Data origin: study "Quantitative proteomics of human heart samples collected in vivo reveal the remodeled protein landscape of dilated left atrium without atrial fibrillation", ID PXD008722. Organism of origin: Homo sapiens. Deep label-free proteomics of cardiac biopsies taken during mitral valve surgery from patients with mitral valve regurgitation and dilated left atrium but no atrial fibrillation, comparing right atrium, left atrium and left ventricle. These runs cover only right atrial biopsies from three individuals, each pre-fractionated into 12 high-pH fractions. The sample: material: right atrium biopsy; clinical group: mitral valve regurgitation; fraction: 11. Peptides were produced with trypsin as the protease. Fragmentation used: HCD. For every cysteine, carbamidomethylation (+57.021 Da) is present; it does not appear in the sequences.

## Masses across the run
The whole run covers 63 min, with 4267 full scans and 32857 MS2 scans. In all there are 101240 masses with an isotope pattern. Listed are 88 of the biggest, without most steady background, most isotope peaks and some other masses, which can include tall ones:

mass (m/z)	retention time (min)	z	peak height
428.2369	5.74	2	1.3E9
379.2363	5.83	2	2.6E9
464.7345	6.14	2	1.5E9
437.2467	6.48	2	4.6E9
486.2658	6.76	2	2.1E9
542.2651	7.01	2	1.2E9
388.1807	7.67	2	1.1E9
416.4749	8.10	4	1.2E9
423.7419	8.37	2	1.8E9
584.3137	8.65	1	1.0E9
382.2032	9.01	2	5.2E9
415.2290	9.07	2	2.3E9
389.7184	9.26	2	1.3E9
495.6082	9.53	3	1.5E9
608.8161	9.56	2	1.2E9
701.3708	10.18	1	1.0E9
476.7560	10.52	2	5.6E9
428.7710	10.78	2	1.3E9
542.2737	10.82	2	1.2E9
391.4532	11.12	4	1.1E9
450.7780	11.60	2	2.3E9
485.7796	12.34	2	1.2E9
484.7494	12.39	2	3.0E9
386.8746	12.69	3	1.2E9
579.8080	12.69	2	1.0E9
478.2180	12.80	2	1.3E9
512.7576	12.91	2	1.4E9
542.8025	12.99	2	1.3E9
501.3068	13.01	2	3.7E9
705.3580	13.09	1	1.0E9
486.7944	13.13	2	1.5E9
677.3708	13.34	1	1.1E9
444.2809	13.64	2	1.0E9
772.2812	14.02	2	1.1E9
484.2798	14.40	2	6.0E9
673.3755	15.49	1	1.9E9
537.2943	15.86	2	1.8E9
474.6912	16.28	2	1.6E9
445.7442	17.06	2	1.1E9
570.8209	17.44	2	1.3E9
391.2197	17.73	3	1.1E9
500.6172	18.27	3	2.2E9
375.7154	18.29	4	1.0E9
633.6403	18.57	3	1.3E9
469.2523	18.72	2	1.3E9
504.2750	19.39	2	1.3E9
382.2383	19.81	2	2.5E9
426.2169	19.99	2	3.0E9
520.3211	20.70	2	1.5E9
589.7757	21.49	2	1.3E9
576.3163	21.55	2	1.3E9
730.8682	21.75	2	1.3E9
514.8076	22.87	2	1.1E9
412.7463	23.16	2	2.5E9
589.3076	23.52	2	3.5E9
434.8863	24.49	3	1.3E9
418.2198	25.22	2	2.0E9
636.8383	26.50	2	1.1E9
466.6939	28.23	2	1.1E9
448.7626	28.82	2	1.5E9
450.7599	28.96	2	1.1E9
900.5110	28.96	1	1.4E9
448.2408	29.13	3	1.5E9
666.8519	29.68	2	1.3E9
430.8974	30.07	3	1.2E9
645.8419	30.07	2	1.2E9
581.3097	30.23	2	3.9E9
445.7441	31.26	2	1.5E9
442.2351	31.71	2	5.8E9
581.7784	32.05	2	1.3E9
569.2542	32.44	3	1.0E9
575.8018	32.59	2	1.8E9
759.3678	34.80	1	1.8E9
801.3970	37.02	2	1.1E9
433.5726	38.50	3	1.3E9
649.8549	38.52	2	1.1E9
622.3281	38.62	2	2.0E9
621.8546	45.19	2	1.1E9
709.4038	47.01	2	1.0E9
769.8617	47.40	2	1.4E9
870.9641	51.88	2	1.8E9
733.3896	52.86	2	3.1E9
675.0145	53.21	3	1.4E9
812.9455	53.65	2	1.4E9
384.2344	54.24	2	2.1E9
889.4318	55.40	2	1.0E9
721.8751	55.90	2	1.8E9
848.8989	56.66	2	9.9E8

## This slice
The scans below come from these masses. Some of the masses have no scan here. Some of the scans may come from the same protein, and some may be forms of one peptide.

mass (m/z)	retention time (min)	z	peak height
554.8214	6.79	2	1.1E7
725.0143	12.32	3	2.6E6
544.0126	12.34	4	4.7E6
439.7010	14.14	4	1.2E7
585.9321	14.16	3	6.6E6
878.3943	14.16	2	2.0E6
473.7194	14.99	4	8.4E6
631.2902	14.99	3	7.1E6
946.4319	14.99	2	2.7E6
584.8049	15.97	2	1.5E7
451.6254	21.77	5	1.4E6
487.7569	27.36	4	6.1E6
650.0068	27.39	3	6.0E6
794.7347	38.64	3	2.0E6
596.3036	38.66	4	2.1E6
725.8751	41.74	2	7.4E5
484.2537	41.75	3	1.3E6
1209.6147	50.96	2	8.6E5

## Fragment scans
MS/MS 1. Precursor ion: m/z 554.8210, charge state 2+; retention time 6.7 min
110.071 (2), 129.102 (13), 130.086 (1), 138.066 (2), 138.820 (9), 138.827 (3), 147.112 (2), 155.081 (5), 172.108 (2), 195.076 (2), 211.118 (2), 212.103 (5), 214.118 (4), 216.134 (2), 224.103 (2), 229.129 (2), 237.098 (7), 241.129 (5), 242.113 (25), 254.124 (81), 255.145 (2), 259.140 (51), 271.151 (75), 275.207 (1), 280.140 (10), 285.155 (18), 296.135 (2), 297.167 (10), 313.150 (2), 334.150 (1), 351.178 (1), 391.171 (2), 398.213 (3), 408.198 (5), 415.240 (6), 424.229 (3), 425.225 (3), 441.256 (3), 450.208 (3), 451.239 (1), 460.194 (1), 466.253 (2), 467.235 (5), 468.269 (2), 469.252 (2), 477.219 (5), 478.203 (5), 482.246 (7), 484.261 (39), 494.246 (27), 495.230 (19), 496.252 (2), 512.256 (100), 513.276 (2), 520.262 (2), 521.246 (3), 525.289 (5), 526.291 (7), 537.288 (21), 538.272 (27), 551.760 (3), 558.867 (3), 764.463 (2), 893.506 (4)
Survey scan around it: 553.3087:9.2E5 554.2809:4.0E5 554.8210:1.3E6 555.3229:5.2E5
Ions assigned: 147.112: y1, 275.207: y2, 764.463: y6, 893.506: y7, 216.134: b2, 129.102: y1-18, 130.086: y1-17
Candidate sequences:
  SKENVLYKK: highly likely, 90%
Source protein: 26S proteasome regulatory subunit 4 (PSMC1, P62191)

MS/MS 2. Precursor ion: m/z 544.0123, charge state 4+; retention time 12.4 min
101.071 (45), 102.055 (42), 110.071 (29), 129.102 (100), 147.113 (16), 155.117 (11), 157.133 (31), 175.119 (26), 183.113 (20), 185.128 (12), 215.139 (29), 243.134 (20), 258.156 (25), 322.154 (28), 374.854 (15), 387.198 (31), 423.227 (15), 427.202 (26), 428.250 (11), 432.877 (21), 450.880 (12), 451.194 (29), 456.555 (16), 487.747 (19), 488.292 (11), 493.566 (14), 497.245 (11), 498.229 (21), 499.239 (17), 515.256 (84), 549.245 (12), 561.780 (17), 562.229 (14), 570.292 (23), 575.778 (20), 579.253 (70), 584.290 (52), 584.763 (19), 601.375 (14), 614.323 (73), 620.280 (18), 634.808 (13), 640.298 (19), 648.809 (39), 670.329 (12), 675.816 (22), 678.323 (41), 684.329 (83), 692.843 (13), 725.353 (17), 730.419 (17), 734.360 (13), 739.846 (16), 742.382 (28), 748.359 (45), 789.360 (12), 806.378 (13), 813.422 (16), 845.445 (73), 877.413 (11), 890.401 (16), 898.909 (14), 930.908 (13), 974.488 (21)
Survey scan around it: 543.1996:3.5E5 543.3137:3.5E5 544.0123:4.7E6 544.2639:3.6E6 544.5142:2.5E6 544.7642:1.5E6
Ions assigned: 175.119: y1, 322.154: y2, 451.194: y3, 579.253: y4, 678.323: y5, 806.378: y6, 877.413: y7, 930.908: y15(2+), 428.250: b4, 584.290: b10(2+), 648.809: b11(2+), 432.877: b11(3+), 684.329: b12(2+), 456.555: b12(3+), 748.359: b13(2+), 499.239: b13(3+), 258.156: y2-64, 387.198: y3-64, 515.256: y4-64, 562.229: y4-17, 614.323: y5-64, 742.382: y6-64, 789.360: y6-17, 813.422: y7-64, 898.909: y15-64(2+), 183.113: b2-17, 575.778: b10-17(2+), 640.298: b11-17(2+), 675.816: b12-17(2+), 739.846: b13-17(2+), 101.071: Q immonium, 102.055: E immonium, 110.071: H immonium
Candidate sequences:
  KALDEETRSHEAQVQEM[+15.9949]R: almost certain, 99%
Source protein: Myosin-11 (MYH11, P35749)

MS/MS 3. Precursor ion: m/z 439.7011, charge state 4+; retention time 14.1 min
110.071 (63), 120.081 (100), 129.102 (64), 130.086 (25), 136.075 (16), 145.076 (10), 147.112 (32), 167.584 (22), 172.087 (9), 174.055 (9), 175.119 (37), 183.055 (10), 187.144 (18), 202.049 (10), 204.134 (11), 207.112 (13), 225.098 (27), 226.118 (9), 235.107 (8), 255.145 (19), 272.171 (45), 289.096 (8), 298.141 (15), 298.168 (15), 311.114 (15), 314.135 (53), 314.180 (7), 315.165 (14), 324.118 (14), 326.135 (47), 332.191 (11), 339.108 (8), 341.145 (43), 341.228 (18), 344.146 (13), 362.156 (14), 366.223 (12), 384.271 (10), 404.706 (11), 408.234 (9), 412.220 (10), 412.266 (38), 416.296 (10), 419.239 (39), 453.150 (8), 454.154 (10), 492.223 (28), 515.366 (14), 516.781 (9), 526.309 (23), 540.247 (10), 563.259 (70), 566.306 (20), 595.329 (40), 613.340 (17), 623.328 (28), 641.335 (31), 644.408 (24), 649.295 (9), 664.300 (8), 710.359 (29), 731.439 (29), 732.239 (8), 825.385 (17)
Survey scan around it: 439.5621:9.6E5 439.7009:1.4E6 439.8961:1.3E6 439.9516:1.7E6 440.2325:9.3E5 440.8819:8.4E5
Ions assigned: 175.119: y1, 272.171: y2, 419.239: y3, 566.306: y4, 623.328: y5, 710.359: y6, 825.385: y7, 649.295: y11(2+), 540.247: y14(3+), 225.098: b2, 362.156: b3, 255.145: y2-17, 344.146: b3-18, 110.071: H immonium, 120.081: F immonium
Candidate sequences:
  HSHPNDDKDSGFFPR: almost certain, 99%
Source protein: Anion exchange protein 3 (SLC4A3, P48751)

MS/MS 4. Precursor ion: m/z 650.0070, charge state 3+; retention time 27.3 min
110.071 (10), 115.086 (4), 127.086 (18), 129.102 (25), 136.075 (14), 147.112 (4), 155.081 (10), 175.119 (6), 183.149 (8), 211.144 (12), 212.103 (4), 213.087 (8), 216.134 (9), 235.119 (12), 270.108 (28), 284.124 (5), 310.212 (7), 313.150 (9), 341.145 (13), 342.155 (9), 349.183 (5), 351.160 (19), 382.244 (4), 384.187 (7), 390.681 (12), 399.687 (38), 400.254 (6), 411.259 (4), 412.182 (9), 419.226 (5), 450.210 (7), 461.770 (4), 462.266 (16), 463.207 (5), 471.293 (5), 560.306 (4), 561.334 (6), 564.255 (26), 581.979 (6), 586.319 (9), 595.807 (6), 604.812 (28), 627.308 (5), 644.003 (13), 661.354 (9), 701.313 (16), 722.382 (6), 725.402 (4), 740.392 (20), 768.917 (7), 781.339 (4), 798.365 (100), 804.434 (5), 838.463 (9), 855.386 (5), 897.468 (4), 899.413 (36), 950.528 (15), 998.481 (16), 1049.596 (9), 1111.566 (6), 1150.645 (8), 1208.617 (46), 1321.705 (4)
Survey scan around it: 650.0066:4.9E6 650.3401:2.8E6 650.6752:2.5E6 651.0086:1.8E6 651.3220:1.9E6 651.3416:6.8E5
Ions assigned: 175.119: y1, 463.207: y3, 564.255: y4, 701.313: y5, 351.160: y5(2+), 798.365: y6, 399.687: y6(2+), 899.413: y7, 450.210: y7(2+), 998.481: y8, 1111.566: y9, 1208.617: y10, 604.812: y10(2+), 1321.705: y11, 661.354: y11(2+), 725.402: y12(2+), 768.917: y13(2+), 804.434: y14(2+), 560.306: y15(3+), 897.468: y16(2+), 155.081: b2, 270.108: b3, 341.145: b4, 412.182: b5, 627.308: b7, 740.392: b8, 419.226: b9(2+), 950.528: b10, 1049.596: b11, 1150.645: b12, 342.155: y5-18(2+), 781.339: y6-17, 390.681: y6-18(2+), 595.807: y10-18(2+), 722.382: b8-18, 127.086: a2, 313.150: a4, 384.187: a5, 644.003: parent-18(3+), 183.149: int(LP-28), 211.144: int(LP), 213.087: int(PD), 216.134: int(SK), 235.119: int(PH), 284.124: int(PDA), 310.212: int(PLV), 400.254: int(ASKL), 411.259: int(PLVT), 110.071: H immonium
Candidate sequences:
  GPDAASKLPLVTPHTQCR: almost certain, 99%
Source protein: 26S proteasome regulatory subunit 4 (PSMC1, P62191)

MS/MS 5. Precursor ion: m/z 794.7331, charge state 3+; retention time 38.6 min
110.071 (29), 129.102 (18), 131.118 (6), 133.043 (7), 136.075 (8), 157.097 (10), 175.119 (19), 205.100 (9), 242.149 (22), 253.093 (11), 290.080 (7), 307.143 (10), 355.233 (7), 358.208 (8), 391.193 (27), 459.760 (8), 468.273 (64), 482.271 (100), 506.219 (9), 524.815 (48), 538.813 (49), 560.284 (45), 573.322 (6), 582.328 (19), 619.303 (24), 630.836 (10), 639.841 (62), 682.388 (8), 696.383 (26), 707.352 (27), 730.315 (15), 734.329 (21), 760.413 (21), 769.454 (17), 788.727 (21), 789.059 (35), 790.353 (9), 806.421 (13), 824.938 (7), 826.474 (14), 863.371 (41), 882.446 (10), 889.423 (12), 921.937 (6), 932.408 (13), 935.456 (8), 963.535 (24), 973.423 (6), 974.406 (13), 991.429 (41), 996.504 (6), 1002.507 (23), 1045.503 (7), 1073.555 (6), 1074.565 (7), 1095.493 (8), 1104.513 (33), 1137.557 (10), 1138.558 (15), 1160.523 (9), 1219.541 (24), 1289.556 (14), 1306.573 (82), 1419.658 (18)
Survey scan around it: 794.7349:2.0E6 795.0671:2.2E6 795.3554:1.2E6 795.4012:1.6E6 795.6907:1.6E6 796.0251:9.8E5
Ions assigned: 175.119: y1, 391.193: y3, 506.219: y4, 619.303: y5, 734.329: y6, 863.371: y7, 991.429: y8, 1104.513: y9, 1219.541: y10, 1306.573: y11, 1419.658: y12, 769.454: b6, 826.474: b7, 963.535: b8, 482.271: b8(2+), 538.813: b9(2+), 582.328: b10(2+), 639.841: b11(2+), 696.383: b12(2+), 760.413: b13(2+), 824.938: b14(2+), 882.446: b15(2+), 996.504: b17(2+), 973.423: y8-18, 974.406: y8-17, 1289.556: y11-17, 573.322: b10-18(2+), 630.836: b11-18(2+), 788.727: parent-18(3+), 789.059: parent-17(3+), 242.149: int(LQ), 110.071: H immonium
Candidate sequences:
  KIRELEGHISDLQEDLDSER: almost certain, 99%
Source protein: Myosin-11 (MYH11, P35749)

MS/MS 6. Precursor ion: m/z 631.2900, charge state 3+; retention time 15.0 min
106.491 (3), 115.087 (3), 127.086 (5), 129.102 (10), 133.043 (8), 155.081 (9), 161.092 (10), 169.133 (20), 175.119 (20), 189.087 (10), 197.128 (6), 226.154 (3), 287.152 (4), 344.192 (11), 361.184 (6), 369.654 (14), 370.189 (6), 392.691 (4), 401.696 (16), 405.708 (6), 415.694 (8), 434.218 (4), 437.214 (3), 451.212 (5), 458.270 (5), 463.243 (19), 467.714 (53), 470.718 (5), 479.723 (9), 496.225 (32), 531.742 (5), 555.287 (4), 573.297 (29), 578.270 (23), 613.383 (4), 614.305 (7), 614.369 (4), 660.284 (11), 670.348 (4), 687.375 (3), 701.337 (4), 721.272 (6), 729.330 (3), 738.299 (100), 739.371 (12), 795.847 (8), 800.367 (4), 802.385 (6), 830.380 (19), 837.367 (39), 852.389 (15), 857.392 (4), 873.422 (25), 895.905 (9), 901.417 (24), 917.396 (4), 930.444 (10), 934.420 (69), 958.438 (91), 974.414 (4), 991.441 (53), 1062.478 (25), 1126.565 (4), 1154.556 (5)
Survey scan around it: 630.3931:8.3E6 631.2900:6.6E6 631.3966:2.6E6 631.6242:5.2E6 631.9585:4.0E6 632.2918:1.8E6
Ions assigned: 175.119: y1, 463.243: y3, 578.270: y4, 738.299: y5, 369.654: y5(2+), 837.367: y6, 934.420: y7, 467.714: y7(2+), 991.441: y8, 496.225: y8(2+), 1062.478: y9, 531.742: y9(2+), 660.284: y11(2+), 795.847: y13(2+), 852.389: y14(2+), 895.905: y15(2+), 189.087: b2, 458.270: b4, 573.297: b5, 287.152: b5(2+), 670.348: b6, 830.380: b7, 415.694: b7(2+), 901.417: b8, 451.212: b8(2+), 958.438: b9, 479.723: b9(2+), 1154.556: b11, 721.272: y5-17, 917.396: y7-17, 974.414: y8-17, 555.287: b5-18, 470.718: b9-18(2+), 161.092: a2, 802.385: a7, 873.422: a8, 930.444: a9, 1126.565: a11, 127.086: int(GP-28), 155.081: int(GP), 169.133: int(PV-28), 197.128: int(PV), 133.043: C(cam) immonium
Candidate sequences:
  TSIRDPCAGPVCDCKR: almost certain, 99%
Source protein: Voltage-dependent calcium channel subunit alpha-2/delta-1 (CACNA2D1, P54289)

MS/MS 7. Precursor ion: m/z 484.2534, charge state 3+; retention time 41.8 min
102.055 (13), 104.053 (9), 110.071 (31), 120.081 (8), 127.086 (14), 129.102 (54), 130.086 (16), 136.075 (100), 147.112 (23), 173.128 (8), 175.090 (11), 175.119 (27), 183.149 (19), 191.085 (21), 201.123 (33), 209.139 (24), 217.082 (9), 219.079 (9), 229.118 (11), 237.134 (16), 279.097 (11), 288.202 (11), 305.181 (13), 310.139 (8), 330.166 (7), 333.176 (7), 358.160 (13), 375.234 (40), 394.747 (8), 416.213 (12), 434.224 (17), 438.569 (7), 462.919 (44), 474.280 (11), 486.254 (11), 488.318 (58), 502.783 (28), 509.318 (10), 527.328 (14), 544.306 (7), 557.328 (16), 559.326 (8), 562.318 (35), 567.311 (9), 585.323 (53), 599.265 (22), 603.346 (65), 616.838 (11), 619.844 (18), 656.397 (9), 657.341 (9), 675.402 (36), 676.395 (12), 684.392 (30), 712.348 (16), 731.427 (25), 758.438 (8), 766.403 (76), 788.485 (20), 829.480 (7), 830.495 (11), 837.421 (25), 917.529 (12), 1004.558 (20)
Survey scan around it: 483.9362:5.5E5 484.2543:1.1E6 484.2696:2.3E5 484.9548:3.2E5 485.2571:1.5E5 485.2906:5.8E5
Ions assigned: 147.112: y1, 305.181: y3, 434.224: y4, 562.318: y5, 675.402: y6, 788.485: y7, 394.747: y7(2+), 917.529: y8, 1004.558: y9, 502.783: y9(2+), 559.326: y10(2+), 616.838: y11(2+), 219.079: b2, 129.102: y1-18, 130.086: y1-17, 416.213: y4-18, 544.306: y5-18, 599.265: b6-64, 712.348: b7-64, 191.085: a2, 462.919: parent-64(3+), 330.166: int(LSE), 102.055: E immonium, 104.053: M immonium
Candidate sequences:
  M[+15.9949]ADLSELLKEGTK: almost certain, 99%
Source protein: Heme oxygenase 2 (HMOX2, P30519)

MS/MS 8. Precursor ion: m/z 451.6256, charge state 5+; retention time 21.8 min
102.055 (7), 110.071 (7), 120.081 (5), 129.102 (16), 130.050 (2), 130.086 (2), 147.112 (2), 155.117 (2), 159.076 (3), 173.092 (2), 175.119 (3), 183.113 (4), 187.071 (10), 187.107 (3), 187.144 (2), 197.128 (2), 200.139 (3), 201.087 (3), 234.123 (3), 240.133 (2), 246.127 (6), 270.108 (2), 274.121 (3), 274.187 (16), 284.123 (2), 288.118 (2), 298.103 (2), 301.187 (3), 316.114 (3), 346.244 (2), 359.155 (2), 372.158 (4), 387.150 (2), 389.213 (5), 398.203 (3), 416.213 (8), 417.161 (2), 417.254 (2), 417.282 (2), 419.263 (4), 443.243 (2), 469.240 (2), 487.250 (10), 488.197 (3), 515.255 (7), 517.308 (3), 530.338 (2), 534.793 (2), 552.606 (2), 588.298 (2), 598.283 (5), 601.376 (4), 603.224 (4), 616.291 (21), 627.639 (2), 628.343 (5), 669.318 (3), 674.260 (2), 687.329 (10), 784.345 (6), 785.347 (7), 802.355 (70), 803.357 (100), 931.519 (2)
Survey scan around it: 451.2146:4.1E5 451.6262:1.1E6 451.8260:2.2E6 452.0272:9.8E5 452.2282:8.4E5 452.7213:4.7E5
Ions assigned: 175.119: y1, 274.187: y2, 389.213: y3, 517.308: y4, 931.519: y8, 534.793: y9(2+), 552.606: y14(3+), 200.139: a2, 102.055: E immonium, 110.071: H immonium, 120.081: F immonium
Candidate sequences:
  LNFSHGTHEYHAETIKN[+0.9840]VR: highly likely, 85%
Source protein: Pyruvate kinase PKM (PKM, P14618)

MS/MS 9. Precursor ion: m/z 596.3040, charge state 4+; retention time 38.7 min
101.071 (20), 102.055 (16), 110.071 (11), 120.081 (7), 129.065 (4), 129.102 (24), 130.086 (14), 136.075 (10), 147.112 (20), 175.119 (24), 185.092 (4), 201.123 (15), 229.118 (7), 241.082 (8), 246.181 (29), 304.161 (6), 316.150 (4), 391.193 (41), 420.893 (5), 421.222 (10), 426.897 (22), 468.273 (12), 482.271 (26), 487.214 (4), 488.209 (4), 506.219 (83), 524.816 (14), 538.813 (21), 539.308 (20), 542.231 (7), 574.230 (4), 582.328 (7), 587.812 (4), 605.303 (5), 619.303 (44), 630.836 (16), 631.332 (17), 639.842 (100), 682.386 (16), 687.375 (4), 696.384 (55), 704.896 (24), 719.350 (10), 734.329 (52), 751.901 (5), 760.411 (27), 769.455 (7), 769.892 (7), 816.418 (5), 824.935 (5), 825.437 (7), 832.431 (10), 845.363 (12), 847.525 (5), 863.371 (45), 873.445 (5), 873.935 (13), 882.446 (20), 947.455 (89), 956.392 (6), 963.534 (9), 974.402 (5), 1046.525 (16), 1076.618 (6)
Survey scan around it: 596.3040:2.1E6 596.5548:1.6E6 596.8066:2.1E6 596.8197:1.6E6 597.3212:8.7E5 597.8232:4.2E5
The same neutral mass as scan 5, at another charge and at about the same time. Recurring here: scan 5's b14(2+), b15(2+), y1, y3, y4, y5, y6 and y7.
Ions assigned: 175.119: y1, 304.161: y2, 391.193: y3, 506.219: y4, 619.303: y5, 734.329: y6, 863.371: y7, 769.455: b6, 963.534: b8, 482.271: b8(2+), 1076.618: b9, 538.813: b9(2+), 582.328: b10(2+), 639.842: b11(2+), 426.897: b11(3+), 696.384: b12(2+), 760.411: b13(2+), 824.935: b14(2+), 882.446: b15(2+), 488.209: y4-18, 845.363: y7-18, 974.402: y8-17, 487.214: y8-18(2+), 630.836: b11-18(2+), 631.332: b11-17(2+), 687.375: b12-18(2+), 751.901: b13-17(2+), 816.418: b14-17(2+), 873.445: b15-18(2+), 873.935: b15-17(2+), 201.123: int(IS), 229.118: int(DL), 316.150: int(ISD), 101.071: Q immonium, 102.055: E immonium, 110.071: H immonium, 825.437: b14(2+) 13C
Candidate sequences:
  KIRELEGHISDLQEDLDSER: almost certain, 99%
Source protein: Myosin-11 (MYH11, P35749)
Probably mixed in: DRFSVNLDVK [z=2] - 147.112: y1, 246.181: y2, 605.303: b5, 719.350: b6, 832.431: b7, 947.455: b8, 1046.525: b9

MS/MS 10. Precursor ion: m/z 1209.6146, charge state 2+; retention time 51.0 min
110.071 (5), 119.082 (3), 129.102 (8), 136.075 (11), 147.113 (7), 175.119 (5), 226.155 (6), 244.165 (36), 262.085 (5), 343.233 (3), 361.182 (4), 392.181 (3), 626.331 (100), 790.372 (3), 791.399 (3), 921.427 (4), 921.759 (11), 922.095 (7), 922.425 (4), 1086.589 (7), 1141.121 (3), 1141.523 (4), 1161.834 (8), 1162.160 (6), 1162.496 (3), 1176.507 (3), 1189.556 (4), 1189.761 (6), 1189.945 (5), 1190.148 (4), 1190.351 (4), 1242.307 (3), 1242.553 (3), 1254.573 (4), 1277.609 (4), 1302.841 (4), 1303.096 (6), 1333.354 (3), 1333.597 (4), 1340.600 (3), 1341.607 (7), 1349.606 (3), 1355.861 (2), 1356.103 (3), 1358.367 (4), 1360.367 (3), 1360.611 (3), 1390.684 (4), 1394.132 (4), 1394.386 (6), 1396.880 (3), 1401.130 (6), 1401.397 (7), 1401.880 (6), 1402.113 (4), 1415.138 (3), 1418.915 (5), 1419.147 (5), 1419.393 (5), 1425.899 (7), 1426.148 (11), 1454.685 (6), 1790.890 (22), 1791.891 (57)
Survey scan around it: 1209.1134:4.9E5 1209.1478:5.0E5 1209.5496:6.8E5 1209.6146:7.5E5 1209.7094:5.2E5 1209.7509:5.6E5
Ions assigned: nothing assigned
Candidate sequences: no peptide assigned

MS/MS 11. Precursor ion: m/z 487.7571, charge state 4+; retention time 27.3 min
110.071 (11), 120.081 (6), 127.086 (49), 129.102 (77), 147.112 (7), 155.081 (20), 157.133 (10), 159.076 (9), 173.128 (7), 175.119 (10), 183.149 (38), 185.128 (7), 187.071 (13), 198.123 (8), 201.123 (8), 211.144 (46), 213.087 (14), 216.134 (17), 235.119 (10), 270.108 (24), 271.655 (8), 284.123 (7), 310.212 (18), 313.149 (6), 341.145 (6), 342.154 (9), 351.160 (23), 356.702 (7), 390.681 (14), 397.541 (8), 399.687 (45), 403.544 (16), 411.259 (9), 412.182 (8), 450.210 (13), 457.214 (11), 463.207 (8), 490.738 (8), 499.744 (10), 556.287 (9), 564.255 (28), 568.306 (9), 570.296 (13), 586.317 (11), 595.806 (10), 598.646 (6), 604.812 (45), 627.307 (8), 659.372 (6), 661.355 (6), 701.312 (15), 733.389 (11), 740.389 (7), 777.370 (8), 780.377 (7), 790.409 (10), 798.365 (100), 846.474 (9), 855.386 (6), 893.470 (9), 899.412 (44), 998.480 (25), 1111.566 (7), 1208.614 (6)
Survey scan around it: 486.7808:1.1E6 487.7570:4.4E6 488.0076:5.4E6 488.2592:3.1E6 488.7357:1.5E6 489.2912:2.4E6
Same neutral mass as scan 4, in a different charge state and at about the same time. Recurring here: that scan's y6(2+), y7, y7(2+), y8, y9, y10, y10(2+) and y11(2+).
Ions assigned: 175.119: y1, 463.207: y3, 564.255: y4, 701.312: y5, 351.160: y5(2+), 798.365: y6, 399.687: y6(2+), 899.412: y7, 450.210: y7(2+), 998.480: y8, 499.744: y8(2+), 1111.566: y9, 556.287: y9(2+), 1208.614: y10, 604.812: y10(2+), 403.544: y10(3+), 661.355: y11(2+), 598.646: y16(3+), 155.081: b2, 270.108: b3, 341.145: b4, 412.182: b5, 627.307: b7, 740.389: b8, 342.154: y5-18(2+), 390.681: y6-18(2+), 490.738: y8-18(2+), 595.806: y10-18(2+), 127.086: a2, 313.149: a4, 159.076: int(AS), 173.128: int(VT-28), 183.149: int(LP-28), 187.071: int(DA), 198.123: int(SK-18), 201.123: int(VT), 211.144: int(LP), 213.087: int(PD), 216.134: int(SK), 235.119: int(PH), 284.123: int(PDA), 310.212: int(PLV), 411.259: int(PLVT), 110.071: H immonium
Candidate sequences:
  GPDAASKLPLVTPHTQCR: almost certain, 99%
Source protein: 26S proteasome regulatory subunit 4 (PSMC1, P62191)

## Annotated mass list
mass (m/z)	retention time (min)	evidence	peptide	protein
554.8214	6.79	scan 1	SKENVLYKK	PSMC1
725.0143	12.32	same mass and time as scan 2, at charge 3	KALDEETRSHEAQVQEM[+15.9949]R	MYH11
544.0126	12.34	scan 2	KALDEETRSHEAQVQEM[+15.9949]R	MYH11
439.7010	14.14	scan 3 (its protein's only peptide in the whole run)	HSHPNDDKDSGFFPR	SLC4A3 (rests on one peptide)
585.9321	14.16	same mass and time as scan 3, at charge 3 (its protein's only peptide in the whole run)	HSHPNDDKDSGFFPR	SLC4A3 (rests on one peptide)
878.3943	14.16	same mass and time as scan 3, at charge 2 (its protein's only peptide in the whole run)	HSHPNDDKDSGFFPR	SLC4A3 (rests on one peptide)
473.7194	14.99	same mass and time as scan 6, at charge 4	TSIRDPCAGPVCDCKR	CACNA2D1
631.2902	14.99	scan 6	TSIRDPCAGPVCDCKR	CACNA2D1
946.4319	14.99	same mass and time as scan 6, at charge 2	TSIRDPCAGPVCDCKR	CACNA2D1
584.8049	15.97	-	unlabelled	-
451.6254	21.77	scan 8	LNFSHGTHEYHAETIKN[+0.9840]VR	PKM
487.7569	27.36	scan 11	GPDAASKLPLVTPHTQCR	PSMC1
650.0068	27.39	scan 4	GPDAASKLPLVTPHTQCR	PSMC1
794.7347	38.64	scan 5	KIRELEGHISDLQEDLDSER	MYH11
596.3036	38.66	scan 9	KIRELEGHISDLQEDLDSER	MYH11
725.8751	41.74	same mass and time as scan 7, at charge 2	M[+15.9949]ADLSELLKEGTK	HMOX2
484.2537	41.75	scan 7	M[+15.9949]ADLSELLKEGTK	HMOX2
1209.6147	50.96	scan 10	unlabelled	-

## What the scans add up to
- Scans 1, 4 and 11: 2 peptides of 26S proteasome regulatory subunit 4 (PSMC1, P62191). These scans cover residues 42-59 and 422-430 of its 440 residues.
- Scans 2, 5 and 9: 2 peptides of Myosin-11 (MYH11, P35749). These scans cover residues 1112-1131 and 1181-1198 of its 1972 residues.